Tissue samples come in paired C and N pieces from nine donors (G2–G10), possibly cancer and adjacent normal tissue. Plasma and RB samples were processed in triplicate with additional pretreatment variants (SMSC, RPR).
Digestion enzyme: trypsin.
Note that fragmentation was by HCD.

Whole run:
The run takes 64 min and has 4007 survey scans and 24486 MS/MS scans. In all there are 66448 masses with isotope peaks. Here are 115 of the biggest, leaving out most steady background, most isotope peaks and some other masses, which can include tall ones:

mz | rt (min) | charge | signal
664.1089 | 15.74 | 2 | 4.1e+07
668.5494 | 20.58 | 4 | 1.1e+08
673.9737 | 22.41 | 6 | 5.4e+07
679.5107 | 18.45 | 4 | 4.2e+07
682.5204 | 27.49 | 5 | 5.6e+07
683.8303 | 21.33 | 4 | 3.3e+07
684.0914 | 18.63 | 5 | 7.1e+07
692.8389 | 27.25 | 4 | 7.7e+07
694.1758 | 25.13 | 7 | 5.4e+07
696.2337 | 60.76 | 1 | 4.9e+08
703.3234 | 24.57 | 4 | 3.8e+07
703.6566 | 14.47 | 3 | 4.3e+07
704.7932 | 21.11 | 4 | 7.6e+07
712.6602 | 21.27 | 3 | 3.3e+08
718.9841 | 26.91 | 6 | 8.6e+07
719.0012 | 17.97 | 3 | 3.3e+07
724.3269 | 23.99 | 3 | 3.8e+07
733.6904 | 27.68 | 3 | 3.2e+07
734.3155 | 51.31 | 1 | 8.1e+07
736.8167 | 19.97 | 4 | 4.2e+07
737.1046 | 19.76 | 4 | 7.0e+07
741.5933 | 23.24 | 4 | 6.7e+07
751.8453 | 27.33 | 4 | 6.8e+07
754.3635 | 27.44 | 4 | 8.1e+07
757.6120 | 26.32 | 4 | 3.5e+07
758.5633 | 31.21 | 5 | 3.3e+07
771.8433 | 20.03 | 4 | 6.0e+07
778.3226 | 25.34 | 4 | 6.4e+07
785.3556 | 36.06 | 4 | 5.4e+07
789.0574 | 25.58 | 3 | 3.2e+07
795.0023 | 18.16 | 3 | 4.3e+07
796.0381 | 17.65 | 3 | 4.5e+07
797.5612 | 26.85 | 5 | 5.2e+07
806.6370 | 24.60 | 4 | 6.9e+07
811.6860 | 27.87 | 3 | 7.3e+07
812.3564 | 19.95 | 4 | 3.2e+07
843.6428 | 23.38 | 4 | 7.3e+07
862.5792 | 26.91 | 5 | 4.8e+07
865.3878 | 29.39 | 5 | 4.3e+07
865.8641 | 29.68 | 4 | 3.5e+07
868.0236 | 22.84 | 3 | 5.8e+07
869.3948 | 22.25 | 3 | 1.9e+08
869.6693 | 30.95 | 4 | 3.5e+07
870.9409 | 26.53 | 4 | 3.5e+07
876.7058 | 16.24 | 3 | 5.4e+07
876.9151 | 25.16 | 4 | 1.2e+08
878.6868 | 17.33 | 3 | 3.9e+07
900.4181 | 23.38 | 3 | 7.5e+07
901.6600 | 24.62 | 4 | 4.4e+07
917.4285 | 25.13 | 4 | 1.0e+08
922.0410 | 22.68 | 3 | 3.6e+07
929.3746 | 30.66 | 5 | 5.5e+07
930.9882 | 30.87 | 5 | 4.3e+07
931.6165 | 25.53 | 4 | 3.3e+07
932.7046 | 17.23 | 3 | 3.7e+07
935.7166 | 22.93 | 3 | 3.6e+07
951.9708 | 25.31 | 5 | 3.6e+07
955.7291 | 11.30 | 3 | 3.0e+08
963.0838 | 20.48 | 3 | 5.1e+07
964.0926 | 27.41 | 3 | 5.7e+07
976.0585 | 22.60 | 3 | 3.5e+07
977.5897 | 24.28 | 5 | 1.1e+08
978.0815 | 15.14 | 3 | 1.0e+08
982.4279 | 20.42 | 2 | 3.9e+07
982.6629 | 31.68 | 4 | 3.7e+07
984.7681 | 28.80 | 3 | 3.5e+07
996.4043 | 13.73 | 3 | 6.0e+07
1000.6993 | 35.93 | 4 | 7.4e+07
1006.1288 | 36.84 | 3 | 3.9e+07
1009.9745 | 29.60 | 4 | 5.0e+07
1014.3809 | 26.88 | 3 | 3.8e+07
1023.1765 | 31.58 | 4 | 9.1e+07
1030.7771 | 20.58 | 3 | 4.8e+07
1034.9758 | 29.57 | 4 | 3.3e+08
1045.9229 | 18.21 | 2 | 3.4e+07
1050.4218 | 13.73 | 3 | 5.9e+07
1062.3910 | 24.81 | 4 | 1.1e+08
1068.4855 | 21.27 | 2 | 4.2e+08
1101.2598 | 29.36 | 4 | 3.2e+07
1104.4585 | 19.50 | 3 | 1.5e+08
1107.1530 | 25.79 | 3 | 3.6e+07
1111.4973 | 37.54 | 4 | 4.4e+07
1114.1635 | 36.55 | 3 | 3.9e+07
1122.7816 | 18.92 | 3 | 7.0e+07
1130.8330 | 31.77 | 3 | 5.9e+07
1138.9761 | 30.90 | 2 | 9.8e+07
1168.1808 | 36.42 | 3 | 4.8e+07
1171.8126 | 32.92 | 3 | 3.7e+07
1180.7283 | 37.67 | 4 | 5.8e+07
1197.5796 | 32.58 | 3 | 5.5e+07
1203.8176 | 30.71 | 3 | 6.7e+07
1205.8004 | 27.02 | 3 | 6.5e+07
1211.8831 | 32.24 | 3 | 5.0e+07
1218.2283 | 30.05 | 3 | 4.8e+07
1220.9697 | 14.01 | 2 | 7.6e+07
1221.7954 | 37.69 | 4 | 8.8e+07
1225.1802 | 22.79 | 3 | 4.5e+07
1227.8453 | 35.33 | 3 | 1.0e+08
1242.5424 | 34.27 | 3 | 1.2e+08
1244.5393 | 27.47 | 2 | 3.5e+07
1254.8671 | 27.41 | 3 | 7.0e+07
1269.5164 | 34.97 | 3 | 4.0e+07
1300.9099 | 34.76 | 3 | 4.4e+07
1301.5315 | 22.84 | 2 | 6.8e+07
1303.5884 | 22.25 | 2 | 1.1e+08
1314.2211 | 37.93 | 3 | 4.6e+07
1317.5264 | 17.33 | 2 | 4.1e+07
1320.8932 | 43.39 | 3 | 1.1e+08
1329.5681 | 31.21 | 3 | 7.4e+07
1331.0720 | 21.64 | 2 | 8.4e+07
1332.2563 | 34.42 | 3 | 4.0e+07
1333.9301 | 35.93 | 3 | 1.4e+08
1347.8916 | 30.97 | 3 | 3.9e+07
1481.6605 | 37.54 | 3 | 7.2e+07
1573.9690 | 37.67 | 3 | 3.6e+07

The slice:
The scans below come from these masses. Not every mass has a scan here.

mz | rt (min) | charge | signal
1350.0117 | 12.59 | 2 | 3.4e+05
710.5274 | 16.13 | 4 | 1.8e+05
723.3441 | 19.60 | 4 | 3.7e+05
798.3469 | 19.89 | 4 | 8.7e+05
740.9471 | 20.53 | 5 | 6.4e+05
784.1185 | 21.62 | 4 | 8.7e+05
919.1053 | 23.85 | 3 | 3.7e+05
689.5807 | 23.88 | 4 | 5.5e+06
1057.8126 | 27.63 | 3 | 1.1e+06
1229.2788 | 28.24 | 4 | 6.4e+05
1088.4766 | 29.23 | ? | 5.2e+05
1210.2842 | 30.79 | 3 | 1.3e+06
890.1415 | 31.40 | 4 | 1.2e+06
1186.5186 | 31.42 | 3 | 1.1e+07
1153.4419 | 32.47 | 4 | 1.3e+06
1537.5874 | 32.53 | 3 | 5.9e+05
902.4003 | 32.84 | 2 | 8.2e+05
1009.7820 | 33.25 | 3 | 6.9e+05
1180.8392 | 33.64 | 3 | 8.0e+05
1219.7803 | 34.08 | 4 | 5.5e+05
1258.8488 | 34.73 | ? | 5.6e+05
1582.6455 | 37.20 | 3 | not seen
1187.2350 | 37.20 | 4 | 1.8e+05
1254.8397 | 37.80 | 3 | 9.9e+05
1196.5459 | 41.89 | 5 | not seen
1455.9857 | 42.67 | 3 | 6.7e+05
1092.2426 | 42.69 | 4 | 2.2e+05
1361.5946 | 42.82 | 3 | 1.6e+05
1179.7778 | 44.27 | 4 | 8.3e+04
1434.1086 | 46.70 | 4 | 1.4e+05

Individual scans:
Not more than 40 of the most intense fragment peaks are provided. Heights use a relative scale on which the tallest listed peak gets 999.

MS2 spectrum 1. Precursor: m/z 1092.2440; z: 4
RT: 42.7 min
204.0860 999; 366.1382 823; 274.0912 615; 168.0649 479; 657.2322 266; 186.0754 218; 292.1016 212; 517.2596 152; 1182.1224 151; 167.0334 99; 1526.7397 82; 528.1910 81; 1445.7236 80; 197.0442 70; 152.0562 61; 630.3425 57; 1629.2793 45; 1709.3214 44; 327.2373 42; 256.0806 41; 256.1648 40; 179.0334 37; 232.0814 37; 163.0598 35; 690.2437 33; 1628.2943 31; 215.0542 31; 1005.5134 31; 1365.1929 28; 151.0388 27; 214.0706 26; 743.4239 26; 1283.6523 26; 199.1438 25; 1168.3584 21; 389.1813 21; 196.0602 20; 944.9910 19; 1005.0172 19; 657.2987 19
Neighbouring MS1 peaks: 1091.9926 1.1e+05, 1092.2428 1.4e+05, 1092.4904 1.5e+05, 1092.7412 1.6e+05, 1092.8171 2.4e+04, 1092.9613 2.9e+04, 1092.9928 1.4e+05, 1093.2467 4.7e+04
Ion assignments:
m/z 517.26: y5
m/z 630.34: y6 +L
m/z 743.42: y7 +I
m/z 199.14: b2 +VV
m/z 256.16: b3 +G
m/z 168.06: HexNAc-2H2O
m/z 186.08: HexNAc-H2O
m/z 204.09: HexNAc
m/z 274.09: NeuAc-H2O
m/z 292.10: NeuAc
m/z 366.14: HexHexNAc
m/z 528.19: Hex2HexNAc
m/z 657.23: HexHexNAcNeuAc
m/z 1182.12: Y1++
m/z 1283.65: Y2++
m/z 1445.72: Y4++
m/z 1526.74: Y5++
m/z 389.18: int PYQ
Match: VVGVPYQGN[Glycan:HexNAc4Hex5NeuAc2]ATALFILPSEGK selected as M+1 (confidence 0.90)

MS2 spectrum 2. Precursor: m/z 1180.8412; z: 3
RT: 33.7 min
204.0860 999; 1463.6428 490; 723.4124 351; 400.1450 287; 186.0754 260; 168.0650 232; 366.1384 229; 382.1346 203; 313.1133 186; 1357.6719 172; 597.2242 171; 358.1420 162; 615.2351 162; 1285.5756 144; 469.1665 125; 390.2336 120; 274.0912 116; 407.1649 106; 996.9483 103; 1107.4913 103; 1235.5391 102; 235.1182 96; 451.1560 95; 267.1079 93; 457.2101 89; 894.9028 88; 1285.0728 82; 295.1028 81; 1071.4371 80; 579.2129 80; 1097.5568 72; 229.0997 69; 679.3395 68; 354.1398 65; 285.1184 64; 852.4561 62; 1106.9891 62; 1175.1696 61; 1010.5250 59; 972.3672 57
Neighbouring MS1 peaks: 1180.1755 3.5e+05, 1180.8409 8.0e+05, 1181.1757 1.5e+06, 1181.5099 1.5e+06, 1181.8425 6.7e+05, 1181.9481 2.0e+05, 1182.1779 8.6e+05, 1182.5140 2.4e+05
Ion assignments:
m/z 390.23: y4
m/z 723.41: y7 +PHV
m/z 852.46: y8 +E
m/z 1010.53: y10 +SA
m/z 1097.56: y11 +S
m/z 1357.67: y13 +PY
m/z 679.34: y13++
m/z 894.90: y18++
m/z 996.95: y20++ +GF
m/z 1106.99: y22++ +GY
m/z 1235.54: y24++ +QE
m/z 1285.07: y25++ +V
m/z 1463.64: y28++ +PME
m/z 313.11: b4
m/z 400.15: b5 +S
m/z 615.24: b7 +SQ
m/z 972.37: b10 +PME
m/z 1071.44: b11 +V
m/z 295.10: b4-H2O
m/z 382.13: b5-H2O
m/z 469.17: b6-H2O
m/z 597.22: b7-H2O
m/z 285.12: a4
m/z 1175.17: parent-NH3+++
m/z 229.10: int PM
m/z 235.12: int PH
m/z 358.14: int PME
m/z 457.21: int PMEV
m/z 1107.49: y22++ isotope
m/z 1285.58: y25++ isotope
Match: [Gln->pyro-Glu]-QGSGSSQPMEVQEGYGFGSGDDPYSSAEPHVSGVK (confidence 0.90)

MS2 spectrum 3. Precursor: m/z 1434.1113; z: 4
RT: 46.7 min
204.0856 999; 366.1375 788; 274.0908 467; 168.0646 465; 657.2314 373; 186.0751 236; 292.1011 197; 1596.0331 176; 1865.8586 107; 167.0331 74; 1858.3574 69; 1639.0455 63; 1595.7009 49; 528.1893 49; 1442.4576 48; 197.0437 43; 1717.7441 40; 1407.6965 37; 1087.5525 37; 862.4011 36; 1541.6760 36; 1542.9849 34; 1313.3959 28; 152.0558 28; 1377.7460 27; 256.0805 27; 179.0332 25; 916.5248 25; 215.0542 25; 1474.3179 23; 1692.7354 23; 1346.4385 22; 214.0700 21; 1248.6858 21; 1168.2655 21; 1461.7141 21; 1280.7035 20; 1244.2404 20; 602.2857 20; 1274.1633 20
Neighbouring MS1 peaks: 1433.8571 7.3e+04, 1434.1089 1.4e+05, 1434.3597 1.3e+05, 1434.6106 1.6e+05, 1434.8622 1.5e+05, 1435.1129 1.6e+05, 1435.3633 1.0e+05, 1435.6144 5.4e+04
Ion assignments: none
Match: no peptide assigned

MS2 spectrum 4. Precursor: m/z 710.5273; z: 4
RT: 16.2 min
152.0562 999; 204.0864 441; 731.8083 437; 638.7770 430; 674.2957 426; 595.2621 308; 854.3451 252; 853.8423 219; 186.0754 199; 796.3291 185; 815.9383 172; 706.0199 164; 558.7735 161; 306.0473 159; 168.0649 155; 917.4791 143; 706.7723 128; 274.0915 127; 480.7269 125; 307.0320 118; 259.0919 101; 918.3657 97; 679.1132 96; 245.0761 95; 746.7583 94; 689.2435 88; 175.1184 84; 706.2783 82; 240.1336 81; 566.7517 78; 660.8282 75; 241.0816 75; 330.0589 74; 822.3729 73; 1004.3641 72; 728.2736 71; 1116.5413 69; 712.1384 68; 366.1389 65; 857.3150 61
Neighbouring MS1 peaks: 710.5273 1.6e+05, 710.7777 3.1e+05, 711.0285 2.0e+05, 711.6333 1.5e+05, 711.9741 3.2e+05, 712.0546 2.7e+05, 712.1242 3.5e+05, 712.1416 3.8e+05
Ion assignments:
m/z 175.12: y1 +R
m/z 480.73: y7++
m/z 566.75: y9++ +GD
m/z 595.26: y10++ +G
m/z 638.78: y11++ +S
m/z 674.30: y12++ +A
m/z 731.81: y13++ +D
m/z 796.33: y14++ +E
m/z 853.84: y15++ +D
m/z 918.37: y16++ +E
m/z 1004.36: b8
m/z 689.24: b11++ +EDE
m/z 746.76: b12++ +D
m/z 240.13: b2-H2O
m/z 728.27: b6-H2O
m/z 857.32: b7-H2O
m/z 706.02: parent-H2O++++
m/z 241.08: int EE-H2O
m/z 245.08: int ED
m/z 259.09: int EE
m/z 854.35: y15++ isotope
Match: EKEDDEEEEDEDASGGDQDQEERR (confidence 0.90)

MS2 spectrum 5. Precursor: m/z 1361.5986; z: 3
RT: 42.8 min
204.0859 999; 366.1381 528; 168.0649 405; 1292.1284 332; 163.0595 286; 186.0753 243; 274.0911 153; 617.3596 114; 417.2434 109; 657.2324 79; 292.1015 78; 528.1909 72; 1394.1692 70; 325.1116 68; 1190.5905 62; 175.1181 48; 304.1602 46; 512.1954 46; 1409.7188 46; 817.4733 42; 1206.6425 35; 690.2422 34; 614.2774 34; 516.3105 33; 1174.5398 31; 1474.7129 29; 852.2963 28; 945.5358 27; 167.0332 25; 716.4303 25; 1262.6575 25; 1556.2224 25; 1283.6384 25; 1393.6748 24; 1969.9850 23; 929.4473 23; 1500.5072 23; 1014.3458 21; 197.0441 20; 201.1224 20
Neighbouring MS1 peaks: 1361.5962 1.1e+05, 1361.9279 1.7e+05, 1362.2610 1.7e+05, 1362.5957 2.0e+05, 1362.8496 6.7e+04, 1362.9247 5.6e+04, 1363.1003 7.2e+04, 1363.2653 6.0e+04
Ion assignments: none
Match: unknown

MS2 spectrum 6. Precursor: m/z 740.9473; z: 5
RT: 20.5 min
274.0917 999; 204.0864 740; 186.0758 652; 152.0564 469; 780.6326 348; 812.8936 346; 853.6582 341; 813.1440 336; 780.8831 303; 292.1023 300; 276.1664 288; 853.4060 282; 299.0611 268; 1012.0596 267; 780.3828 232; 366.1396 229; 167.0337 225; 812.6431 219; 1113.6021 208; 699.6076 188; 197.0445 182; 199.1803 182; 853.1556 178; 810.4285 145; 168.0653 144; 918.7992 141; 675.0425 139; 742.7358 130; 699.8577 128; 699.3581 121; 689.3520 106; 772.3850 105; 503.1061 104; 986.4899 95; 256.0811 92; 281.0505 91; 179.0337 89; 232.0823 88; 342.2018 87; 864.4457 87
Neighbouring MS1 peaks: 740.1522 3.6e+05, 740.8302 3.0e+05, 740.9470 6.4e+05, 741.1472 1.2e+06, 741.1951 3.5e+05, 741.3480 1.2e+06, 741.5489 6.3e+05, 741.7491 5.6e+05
Ion assignments: none
Match: unassigned

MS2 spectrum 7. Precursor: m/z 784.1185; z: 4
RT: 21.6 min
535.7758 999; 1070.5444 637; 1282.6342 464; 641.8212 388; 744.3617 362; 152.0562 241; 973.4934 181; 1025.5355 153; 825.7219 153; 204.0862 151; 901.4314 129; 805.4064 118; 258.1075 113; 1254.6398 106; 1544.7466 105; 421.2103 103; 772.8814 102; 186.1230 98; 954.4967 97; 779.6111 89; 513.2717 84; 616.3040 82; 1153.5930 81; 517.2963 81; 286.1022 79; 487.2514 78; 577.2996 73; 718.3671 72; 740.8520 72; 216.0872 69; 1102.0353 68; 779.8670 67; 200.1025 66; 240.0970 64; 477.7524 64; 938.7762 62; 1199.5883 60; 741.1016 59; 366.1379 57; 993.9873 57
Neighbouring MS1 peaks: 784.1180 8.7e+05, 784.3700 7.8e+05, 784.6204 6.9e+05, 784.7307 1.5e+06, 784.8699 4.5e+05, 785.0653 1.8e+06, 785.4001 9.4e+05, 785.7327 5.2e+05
Ion assignments:
m/z 1544.75: y13
m/z 772.88: y13++
m/z 577.30: y15+++ +GK
m/z 993.99: y18++ +AGE
m/z 825.72: y24+++
m/z 901.43: y27+++ +GGL
m/z 487.25: y4-H2O
m/z 286.10: b3-H2O
m/z 779.61: parent-H2O++++
m/z 779.87: parent-NH3++++
Match: SSEQGGLEGSGSAAGEGKPALSEEERQEQTK (confidence 0.60)

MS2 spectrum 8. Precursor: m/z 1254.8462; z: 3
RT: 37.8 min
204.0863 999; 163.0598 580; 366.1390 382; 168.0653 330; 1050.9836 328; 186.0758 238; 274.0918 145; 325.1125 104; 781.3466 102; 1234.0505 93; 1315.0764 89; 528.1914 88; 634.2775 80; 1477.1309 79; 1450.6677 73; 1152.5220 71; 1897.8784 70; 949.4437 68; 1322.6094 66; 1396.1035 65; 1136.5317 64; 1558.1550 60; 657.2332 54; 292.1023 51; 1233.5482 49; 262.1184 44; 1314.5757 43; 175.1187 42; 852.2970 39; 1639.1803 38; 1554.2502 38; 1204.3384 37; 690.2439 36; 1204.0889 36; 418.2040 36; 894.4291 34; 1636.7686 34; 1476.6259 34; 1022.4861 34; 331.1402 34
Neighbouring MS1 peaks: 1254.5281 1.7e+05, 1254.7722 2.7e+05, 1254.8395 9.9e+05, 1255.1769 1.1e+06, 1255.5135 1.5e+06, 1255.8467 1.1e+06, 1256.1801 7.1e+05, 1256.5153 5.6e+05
Ion assignments:
m/z 175.12: y1 +R
m/z 418.20: y3 +NE
m/z 634.28: y5 +SE
m/z 781.35: y6 +F
m/z 894.43: y7 +I
m/z 1022.49: y8 +Q
m/z 1136.53: y9 +N
m/z 1322.61: y10 +W
m/z 1450.67: y11 +Q
m/z 1636.77: y13 +SV
m/z 262.12: b2 +NF
m/z 331.14: b3-H2O
m/z 168.07: HexNAc-2H2O
m/z 186.08: HexNAc-H2O
m/z 204.09: HexNAc
m/z 366.14: HexHexNAc
m/z 528.19: Hex2HexNAc
m/z 949.44: Y0++
m/z 1050.98: Y1++
m/z 1152.52: Y2++
m/z 1233.55: Y3++
m/z 1314.58: Y4++
m/z 1897.88: Y0
m/z 1234.05: Y3++ isotope
m/z 1315.08: Y4++ isotope
Match: NFSVQWNQIFSENER carrying about 1865 Da of N-glycan of unsettled composition (confidence 0.90)

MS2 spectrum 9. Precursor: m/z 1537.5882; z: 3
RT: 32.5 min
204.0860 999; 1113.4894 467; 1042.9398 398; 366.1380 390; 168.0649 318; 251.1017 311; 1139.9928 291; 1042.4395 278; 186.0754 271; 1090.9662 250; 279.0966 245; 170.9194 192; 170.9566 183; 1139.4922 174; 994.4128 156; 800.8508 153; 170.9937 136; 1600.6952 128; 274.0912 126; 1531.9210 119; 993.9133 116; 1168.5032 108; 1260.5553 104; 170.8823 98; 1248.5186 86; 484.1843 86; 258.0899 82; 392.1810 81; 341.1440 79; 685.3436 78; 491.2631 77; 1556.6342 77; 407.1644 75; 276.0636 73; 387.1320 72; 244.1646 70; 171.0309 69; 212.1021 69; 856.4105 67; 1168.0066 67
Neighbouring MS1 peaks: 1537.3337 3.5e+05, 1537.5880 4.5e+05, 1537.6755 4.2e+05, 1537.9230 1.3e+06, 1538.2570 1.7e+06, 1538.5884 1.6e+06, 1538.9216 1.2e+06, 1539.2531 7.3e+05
Ion assignments:
m/z 491.26: y4
m/z 685.34: y6 +GH
m/z 856.41: y8 +GN
m/z 1113.49: y10 +PC[Carbamidomethyl]
m/z 1260.56: y11 +F
m/z 1600.70: y14 +PNE
m/z 800.85: y14++
m/z 993.91: y17++ +PC[Carbamidomethyl]E
m/z 1042.44: y18++ +P
m/z 1090.97: y19++ +P
m/z 1139.49: y20++ +P
m/z 1168.01: y21++ +G
m/z 279.10: b2 +DY
m/z 392.18: b3 +L
m/z 251.10: a2
m/z 1531.92: parent-NH3+++
m/z 341.14: int EPN
m/z 387.13: int PC[Carbamidomethyl]E
m/z 484.18: int PPC[Carbamidomethyl]E
m/z 994.41: y17++ isotope
m/z 1042.94: y18++ isotope
m/z 1139.99: y20++ isotope
m/z 1168.50: y21++ isotope
Match: DYLC[Carbamidomethyl]DGQEDC[Carbamidomethyl]EDGSDELDC[Carbamidomethyl]GPPPPC[Carbamidomethyl]EPNEFPC[Carbamidomethyl]GNGHC[Carbamidomethyl]ALK (confidence 0.90)

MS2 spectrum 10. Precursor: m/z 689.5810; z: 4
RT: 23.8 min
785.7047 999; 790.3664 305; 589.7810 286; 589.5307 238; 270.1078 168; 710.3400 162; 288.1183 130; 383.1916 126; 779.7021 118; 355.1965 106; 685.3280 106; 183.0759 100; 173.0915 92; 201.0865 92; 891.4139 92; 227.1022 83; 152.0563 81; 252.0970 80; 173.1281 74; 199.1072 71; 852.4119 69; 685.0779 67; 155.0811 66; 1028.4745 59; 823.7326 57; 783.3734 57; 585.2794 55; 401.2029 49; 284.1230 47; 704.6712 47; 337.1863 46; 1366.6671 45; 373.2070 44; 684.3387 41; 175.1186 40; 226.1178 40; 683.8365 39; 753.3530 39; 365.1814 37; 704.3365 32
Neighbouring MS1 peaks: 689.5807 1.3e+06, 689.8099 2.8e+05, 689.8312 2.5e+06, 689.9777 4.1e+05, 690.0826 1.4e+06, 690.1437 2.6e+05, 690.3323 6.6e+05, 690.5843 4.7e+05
Ion assignments:
m/z 175.12: y1 +R
m/z 790.37: y7
m/z 891.41: y8 +T
m/z 1028.47: y9 +H
m/z 1366.67: y12 +PQL
m/z 683.84: y12++
m/z 710.34: y20+++
m/z 753.35: y21+++ +E
m/z 785.70: y22+++ +P
m/z 852.41: y24+++ +SL
m/z 201.09: b2 +EA
m/z 288.12: b3 +S
m/z 401.20: b4 +L
m/z 183.08: b2-H2O
m/z 270.11: b3-H2O
m/z 383.19: b4-H2O
m/z 173.09: a2
m/z 373.21: a4
m/z 685.08: parent-H2O++++
m/z 685.33: parent-NH3++++
m/z 155.08: int GP
m/z 199.11: int TP
m/z 226.12: int PQ
m/z 227.10: int PE
m/z 284.12: int PEG
m/z 684.34: y12++ isotope
Match: EASLPEGPGQQGHTPQLHTPSSSQER (confidence 0.90)

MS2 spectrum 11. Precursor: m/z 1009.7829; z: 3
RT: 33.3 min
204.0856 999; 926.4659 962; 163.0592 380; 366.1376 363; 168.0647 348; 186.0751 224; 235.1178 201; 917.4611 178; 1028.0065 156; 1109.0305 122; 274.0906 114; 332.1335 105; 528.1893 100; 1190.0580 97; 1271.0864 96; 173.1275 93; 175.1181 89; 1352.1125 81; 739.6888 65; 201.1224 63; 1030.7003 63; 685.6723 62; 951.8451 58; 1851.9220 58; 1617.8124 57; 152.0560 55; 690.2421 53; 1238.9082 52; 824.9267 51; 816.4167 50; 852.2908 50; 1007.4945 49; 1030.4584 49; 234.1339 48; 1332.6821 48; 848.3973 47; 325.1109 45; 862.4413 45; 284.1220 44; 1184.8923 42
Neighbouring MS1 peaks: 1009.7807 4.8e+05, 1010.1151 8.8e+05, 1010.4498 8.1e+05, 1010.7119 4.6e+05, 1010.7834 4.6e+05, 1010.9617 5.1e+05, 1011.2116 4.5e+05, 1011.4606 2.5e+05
Ion assignments:
m/z 175.12: y1 +R
m/z 235.12: b2 +HP
m/z 848.40: b8
m/z 332.13: b3-H2O
m/z 168.06: HexNAc-2H2O
m/z 186.08: HexNAc-H2O
m/z 204.09: HexNAc
m/z 366.14: HexHexNAc
m/z 528.19: Hex2HexNAc
m/z 685.67: Y2+++
m/z 739.69: Y3+++
m/z 824.93: Y0++
m/z 926.47: Y1++
m/z 1028.01: Y2++
m/z 1109.03: Y3++
m/z 1190.06: Y4++
m/z 1271.09: Y5++
m/z 1851.92: Y1
m/z 284.12: int PDA
Match: HPDAVAWANLTNAIR plus an N-glycan near 1378 Da; its composition is open (confidence 0.90)

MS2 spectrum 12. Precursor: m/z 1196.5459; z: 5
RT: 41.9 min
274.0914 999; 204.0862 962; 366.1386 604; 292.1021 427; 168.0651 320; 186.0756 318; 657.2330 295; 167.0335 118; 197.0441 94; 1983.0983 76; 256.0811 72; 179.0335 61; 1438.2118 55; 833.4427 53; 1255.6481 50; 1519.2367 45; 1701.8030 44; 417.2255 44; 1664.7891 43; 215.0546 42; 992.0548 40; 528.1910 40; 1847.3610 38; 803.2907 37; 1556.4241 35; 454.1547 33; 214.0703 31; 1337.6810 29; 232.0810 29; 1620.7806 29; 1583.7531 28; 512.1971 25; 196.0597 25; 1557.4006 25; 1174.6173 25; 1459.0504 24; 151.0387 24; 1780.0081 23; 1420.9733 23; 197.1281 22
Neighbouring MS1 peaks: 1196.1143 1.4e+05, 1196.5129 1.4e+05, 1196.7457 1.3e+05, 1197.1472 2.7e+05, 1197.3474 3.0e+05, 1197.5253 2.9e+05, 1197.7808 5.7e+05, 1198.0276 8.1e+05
Ion assignments: none
Match: unassigned

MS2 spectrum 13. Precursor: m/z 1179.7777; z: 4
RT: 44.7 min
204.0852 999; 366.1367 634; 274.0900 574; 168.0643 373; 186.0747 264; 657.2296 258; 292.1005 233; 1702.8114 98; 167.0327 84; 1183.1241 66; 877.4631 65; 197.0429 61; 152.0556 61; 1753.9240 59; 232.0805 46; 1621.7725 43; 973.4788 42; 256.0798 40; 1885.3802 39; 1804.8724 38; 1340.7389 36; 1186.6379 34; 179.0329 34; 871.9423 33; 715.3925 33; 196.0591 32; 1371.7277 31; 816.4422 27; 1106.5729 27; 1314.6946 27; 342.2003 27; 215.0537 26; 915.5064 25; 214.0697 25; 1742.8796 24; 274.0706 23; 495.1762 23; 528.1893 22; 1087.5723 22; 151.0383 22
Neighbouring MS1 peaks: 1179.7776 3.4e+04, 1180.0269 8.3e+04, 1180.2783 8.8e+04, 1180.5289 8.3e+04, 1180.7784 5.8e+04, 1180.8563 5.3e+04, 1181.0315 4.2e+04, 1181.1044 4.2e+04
Ion assignments: none
Match: unidentified

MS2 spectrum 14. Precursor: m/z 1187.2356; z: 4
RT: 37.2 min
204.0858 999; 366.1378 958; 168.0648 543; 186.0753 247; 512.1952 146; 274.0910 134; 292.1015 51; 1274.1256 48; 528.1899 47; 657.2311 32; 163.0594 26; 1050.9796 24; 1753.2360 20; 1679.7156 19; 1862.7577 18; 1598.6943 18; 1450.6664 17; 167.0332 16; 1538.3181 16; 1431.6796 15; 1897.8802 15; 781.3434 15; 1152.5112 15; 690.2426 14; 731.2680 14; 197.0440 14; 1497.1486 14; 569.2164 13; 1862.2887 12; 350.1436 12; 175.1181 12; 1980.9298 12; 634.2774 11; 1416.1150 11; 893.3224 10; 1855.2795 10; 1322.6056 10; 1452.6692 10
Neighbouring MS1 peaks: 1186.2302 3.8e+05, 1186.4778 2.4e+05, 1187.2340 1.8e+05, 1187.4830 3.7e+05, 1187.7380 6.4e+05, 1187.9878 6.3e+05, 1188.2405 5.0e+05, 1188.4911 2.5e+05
Ion assignments:
m/z 175.12: y1 +R
m/z 634.28: y5
m/z 781.34: y6 +F
m/z 1322.61: y10
m/z 1450.67: y11 +Q
m/z 168.06: HexNAc-2H2O
m/z 186.08: HexNAc-H2O
m/z 204.09: HexNAc
m/z 366.14: HexHexNAc
m/z 512.20: HexHexNAcFuc
m/z 528.19: Hex2HexNAc
m/z 1050.98: Y1++
m/z 1152.51: Y2++
m/z 1897.88: Y0
Match: NFSVQWNQIFSENER with an N-glycan of about 2848 Da, composition not settled (confidence 0.90)

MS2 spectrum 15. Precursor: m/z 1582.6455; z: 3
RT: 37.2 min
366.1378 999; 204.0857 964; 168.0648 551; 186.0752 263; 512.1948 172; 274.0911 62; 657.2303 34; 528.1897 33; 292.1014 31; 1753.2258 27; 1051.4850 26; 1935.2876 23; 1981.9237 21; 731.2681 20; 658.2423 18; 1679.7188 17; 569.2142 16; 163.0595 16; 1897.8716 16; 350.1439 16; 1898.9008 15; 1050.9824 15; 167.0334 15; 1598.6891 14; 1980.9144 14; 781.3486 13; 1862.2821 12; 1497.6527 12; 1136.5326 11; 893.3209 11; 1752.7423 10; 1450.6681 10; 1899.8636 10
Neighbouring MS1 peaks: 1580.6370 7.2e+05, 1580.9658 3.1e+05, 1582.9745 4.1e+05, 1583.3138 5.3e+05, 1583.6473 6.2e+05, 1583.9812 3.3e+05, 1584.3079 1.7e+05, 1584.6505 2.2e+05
Ion assignments:
m/z 781.35: y6
m/z 1136.53: y9 +NQI
m/z 1450.67: y11 +QW
m/z 168.06: HexNAc-2H2O
m/z 186.08: HexNAc-H2O
m/z 204.09: HexNAc
m/z 366.14: HexHexNAc
m/z 512.19: HexHexNAcFuc
m/z 528.19: Hex2HexNAc
m/z 1050.98: Y1++
m/z 1897.87: Y0
m/z 1051.49: Y1++ isotope
Match: NFSVQWNQIFSENER carrying about 2848 Da of N-glycan of unsettled composition (confidence 0.90)

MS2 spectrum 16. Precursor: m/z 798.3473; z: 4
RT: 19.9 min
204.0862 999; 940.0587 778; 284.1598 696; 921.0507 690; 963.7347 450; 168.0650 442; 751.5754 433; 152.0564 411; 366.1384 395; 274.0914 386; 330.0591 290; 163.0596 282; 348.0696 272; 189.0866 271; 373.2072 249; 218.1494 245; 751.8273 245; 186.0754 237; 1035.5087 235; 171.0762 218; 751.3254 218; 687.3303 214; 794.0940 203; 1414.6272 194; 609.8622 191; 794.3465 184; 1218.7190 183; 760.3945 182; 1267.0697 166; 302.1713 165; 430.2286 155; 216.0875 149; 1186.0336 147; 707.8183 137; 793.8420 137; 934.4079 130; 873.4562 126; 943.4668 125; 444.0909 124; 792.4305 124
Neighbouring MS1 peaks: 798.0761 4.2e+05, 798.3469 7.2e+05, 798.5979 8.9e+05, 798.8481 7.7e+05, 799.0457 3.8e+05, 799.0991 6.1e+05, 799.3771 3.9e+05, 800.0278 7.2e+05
Ion assignments:
m/z 218.15: y2 +AK
m/z 687.33: y6
m/z 1414.63: y12
m/z 707.82: y12++
m/z 921.05: y24+++
m/z 940.06: y25+++ +G
m/z 963.73: y26+++ +A
m/z 751.33: y27++++ +L
m/z 189.09: b2 +ST
m/z 302.17: b3 +L
m/z 373.21: b4 +A
m/z 430.23: b5 +G
m/z 171.08: b2-H2O
m/z 284.16: b3-H2O
m/z 793.84: parent-H2O++++
m/z 794.09: parent-NH3++++
m/z 751.58: y27++++ isotope
m/z 751.83: y27++++ 2nd isotope
m/z 794.35: parent-NH3++++ isotope
Match: STLAGPSSDDENEEESKPEKEDEPQEDAK (confidence 0.90)

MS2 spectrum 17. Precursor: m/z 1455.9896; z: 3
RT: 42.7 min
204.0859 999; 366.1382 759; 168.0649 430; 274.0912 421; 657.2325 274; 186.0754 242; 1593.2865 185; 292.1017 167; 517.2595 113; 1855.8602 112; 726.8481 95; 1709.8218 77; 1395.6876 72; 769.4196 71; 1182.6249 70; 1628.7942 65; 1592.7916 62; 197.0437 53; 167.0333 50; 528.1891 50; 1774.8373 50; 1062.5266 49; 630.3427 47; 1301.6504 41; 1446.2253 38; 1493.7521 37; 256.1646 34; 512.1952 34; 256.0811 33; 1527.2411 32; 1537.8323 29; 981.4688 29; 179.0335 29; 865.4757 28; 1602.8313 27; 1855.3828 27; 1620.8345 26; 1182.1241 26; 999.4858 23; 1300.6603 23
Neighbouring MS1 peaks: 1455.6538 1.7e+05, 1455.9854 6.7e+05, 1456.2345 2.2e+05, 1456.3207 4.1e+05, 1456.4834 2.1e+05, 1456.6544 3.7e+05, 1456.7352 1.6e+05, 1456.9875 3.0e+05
Ion assignments: none
Match: no confident match

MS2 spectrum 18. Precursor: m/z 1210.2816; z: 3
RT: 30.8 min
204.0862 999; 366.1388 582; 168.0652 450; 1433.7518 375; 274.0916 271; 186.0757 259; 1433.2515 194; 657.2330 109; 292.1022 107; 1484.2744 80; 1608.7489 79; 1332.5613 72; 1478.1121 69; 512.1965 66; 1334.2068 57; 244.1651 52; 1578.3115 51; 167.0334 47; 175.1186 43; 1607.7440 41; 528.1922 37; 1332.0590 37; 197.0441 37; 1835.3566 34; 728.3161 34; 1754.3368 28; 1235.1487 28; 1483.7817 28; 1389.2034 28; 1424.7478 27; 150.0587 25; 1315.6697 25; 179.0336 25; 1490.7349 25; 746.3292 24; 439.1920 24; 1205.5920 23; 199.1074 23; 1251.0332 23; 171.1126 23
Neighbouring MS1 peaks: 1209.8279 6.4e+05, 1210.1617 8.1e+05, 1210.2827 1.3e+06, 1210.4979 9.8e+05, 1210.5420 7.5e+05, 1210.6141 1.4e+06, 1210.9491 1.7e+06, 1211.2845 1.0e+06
Ion assignments:
m/z 175.12: y1 +R
m/z 1235.15: y24++
m/z 1334.21: y26++ +PT
m/z 1433.25: y28++ +PT
m/z 1483.78: y29++ +T
m/z 1424.75: y28-NH3++
m/z 746.33: b9-H2O
m/z 1433.75: y28++ isotope
m/z 1484.27: y29++ isotope
Match: GGASTTSTTPTPTPSSTSTSRPVPTAQLSPTEISAVR (confidence 0.60)

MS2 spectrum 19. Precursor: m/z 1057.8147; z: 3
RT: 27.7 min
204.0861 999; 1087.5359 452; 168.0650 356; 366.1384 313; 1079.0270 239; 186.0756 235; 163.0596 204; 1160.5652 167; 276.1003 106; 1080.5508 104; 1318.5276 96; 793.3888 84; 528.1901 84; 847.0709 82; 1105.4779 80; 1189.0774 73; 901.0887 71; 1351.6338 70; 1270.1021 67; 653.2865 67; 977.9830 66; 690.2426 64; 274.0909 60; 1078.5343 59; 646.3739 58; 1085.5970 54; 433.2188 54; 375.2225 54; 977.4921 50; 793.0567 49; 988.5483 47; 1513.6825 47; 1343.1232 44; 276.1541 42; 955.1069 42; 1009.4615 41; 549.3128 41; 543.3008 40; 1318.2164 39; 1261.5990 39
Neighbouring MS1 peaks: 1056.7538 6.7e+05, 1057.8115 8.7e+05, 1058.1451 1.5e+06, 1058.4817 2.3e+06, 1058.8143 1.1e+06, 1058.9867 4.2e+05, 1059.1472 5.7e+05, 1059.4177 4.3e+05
Ion assignments:
m/z 276.15: y2 +EK
m/z 375.22: y3 +V
m/z 646.37: y6 +GTI
m/z 549.31: b5
m/z 433.22: b4-NH3
m/z 1078.53: b10-H2O
m/z 168.07: HexNAc-2H2O
m/z 186.08: HexNAc-H2O
m/z 204.09: HexNAc
m/z 366.14: HexHexNAc
m/z 528.19: Hex2HexNAc
m/z 793.06: Y2+++
m/z 847.07: Y3+++
m/z 901.09: Y4+++
m/z 955.11: Y5+++
m/z 1087.54: Y1++
m/z 1160.57: Y1+Fuc++
m/z 1189.08: Y2++
m/z 1270.10: Y3++
m/z 793.39: Y2+++ isotope
Match: QAIHVGNQTFNDGTIVEK, glycosylated (about 1200 Da of glycan, composition uncertain) (confidence 0.90)

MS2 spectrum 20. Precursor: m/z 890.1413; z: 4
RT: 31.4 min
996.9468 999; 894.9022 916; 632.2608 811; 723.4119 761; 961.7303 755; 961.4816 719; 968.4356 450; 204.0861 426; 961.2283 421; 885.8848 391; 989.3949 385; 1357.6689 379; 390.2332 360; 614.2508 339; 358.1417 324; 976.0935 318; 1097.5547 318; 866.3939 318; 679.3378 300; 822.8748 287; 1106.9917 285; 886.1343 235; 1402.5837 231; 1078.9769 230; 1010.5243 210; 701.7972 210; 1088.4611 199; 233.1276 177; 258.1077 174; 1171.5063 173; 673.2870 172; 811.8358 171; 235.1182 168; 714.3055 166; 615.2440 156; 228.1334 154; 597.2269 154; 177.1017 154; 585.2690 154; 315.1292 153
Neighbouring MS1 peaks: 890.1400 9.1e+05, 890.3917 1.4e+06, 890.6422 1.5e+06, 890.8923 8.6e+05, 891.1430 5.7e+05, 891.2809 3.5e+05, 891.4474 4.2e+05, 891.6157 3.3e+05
Compared with scan 2, this peptide measures about 17.03 Da heavier. Recurring here: that scan's y7, y10, y11, y13, y13++, y18++, y20++ and y22++. Moved by the same mass: scan 2's b7 to 632.26, b10 to 989.39, b11 to 1088.46.
Ion assignments:
m/z 390.23: y4
m/z 723.41: y7 +PHV
m/z 1010.52: y10 +SAE
m/z 1097.55: y11 +S
m/z 1357.67: y13 +PY
m/z 679.34: y13++
m/z 822.87: y16++ +GDD
m/z 866.39: y17++ +S
m/z 894.90: y18++ +G
m/z 968.44: y19++ +F
m/z 996.95: y20++ +G
m/z 1106.99: y22++ +GY
m/z 1171.51: y23++ +E
m/z 976.09: y28+++
m/z 632.26: b7
m/z 989.39: b10 +PME
m/z 1088.46: b11 +V
m/z 1402.58: b14 +QEG
m/z 614.25: b7-H2O
m/z 885.88: parent-NH3++++
m/z 228.13: int VQ
m/z 235.12: int PH
m/z 258.11: int QE
m/z 315.13: int QEG
m/z 358.14: int PME
m/z 585.27: int PMEVQ
m/z 714.31: int PMEVQE
m/z 886.13: parent-NH3++++ isotope
Match: QGSGSSQPMEVQEGYGFGSGDDPYSSAEPHVSGVK (confidence 0.90)

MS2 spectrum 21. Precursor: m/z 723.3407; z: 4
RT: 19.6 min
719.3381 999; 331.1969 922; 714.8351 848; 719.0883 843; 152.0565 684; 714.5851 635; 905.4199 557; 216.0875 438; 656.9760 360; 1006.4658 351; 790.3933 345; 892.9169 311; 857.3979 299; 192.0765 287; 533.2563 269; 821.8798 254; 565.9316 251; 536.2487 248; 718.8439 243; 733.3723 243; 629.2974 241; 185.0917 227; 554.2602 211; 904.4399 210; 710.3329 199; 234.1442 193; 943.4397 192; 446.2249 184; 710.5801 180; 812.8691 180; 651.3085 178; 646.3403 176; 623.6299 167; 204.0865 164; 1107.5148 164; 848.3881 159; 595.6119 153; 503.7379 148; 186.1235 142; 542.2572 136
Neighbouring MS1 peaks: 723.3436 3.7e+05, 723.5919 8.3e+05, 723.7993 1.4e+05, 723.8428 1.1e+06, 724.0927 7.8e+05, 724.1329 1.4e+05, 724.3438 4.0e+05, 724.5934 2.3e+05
Ion assignments:
m/z 234.14: y2 +SK
m/z 331.20: y3 +P
m/z 446.22: y4 +D
m/z 533.26: y5 +S
m/z 646.34: y6 +L
m/z 733.37: y7 +S
m/z 790.39: y8 +G
m/z 904.44: y9 +N
m/z 821.88: b15++
m/z 857.40: b16++ +A
m/z 892.92: b17++ +A
m/z 595.61: b17+++
m/z 943.44: b18++ +T
m/z 629.30: b18+++
m/z 554.26: b5-H2O
m/z 812.87: b15-H2O++
m/z 848.39: b16-H2O++
m/z 718.84: parent-H2O++++
m/z 719.09: parent-NH3++++
m/z 185.09: int PS
m/z 186.12: int GK
m/z 719.34: parent-NH3++++ isotope
Match: EEGKQQEKPEGAETTAATTNGSLSDPSK (confidence 0.90)

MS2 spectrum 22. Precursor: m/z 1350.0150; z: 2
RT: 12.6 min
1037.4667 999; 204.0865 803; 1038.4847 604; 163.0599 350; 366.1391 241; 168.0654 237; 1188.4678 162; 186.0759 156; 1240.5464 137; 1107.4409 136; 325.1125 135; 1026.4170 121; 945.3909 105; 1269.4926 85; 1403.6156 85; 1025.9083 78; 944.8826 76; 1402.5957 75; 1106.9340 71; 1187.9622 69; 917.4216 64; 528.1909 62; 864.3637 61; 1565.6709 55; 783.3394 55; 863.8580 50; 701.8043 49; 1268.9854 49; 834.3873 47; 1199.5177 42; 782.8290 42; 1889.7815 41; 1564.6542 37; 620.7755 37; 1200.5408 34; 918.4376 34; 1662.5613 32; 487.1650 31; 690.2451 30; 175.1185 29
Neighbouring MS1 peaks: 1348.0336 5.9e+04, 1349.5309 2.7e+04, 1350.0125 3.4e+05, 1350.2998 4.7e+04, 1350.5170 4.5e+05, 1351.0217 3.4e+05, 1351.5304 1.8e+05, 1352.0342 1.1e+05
Ion assignments: none
Match: no peptide assigned

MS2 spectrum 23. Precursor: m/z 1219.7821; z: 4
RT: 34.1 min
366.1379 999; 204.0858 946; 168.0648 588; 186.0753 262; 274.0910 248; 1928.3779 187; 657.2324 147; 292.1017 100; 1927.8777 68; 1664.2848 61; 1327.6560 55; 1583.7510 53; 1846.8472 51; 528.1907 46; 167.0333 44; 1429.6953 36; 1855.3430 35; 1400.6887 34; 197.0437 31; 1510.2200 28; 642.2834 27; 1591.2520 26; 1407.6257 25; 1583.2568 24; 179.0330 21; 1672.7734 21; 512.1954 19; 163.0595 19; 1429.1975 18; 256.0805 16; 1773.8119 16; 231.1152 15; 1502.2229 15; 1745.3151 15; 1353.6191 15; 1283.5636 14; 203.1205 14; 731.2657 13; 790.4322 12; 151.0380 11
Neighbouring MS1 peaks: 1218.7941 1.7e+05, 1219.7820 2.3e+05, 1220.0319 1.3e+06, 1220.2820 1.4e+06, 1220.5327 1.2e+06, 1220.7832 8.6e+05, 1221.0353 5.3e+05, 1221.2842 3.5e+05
Ion assignments: none
Match: unidentified

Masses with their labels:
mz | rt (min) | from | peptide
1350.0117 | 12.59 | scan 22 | unknown
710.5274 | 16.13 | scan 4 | EKEDDEEEEDEDASGGDQDQEERR
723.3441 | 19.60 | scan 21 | EEGKQQEKPEGAETTAATTNGSLSDPSK
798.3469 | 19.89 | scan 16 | STLAGPSSDDENEEESKPEKEDEPQEDAK
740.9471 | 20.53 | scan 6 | unknown
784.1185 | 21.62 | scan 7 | SSEQGGLEGSGSAAGEGKPALSEEERQEQTK (uncertain)
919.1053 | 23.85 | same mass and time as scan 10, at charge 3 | EASLPEGPGQQGHTPQLHTPSSSQER
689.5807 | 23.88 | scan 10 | EASLPEGPGQQGHTPQLHTPSSSQER
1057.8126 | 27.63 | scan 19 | QAIHVGNQTFNDGTIVEK carrying about 1200 Da of N-glycan of unsettled composition
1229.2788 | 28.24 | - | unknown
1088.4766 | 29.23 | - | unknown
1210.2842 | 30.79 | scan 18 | GGASTTSTTPTPTPSSTSTSRPVPTAQLSPTEISAVR (uncertain)
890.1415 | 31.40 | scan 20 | QGSGSSQPMEVQEGYGFGSGDDPYSSAEPHVSGVK
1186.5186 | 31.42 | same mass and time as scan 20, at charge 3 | QGSGSSQPMEVQEGYGFGSGDDPYSSAEPHVSGVK
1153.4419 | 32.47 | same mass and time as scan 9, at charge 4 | DYLC[Carbamidomethyl]DGQEDC[Carbamidomethyl]EDGSDELDC[Carbamidomethyl]GPPPPC[Carbamidomethyl]EPNEFPC[Carbamidomethyl]GNGHC[Carbamidomethyl]ALK
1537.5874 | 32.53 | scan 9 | DYLC[Carbamidomethyl]DGQEDC[Carbamidomethyl]EDGSDELDC[Carbamidomethyl]GPPPPC[Carbamidomethyl]EPNEFPC[Carbamidomethyl]GNGHC[Carbamidomethyl]ALK
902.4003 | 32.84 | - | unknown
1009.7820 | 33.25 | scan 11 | HPDAVAWANLTNAIR, glycosylated (about 1378 Da of glycan, composition uncertain)
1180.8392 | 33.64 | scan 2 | [Gln->pyro-Glu]-QGSGSSQPMEVQEGYGFGSGDDPYSSAEPHVSGVK
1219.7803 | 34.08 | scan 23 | unknown
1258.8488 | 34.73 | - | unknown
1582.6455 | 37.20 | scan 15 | NFSVQWNQIFSENER carrying about 2848 Da of N-glycan of unsettled composition
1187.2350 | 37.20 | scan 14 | NFSVQWNQIFSENER, glycosylated (about 2848 Da of glycan, composition uncertain)
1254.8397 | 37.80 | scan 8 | NFSVQWNQIFSENER carrying about 1865 Da of N-glycan of unsettled composition
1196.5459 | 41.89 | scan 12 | unknown
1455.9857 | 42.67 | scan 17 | unknown
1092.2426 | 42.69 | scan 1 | VVGVPYQGN[Glycan:HexNAc4Hex5NeuAc2]ATALFILPSEGK selected as M+1
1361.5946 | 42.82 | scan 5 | unknown
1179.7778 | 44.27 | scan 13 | unknown
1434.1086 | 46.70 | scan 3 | unknown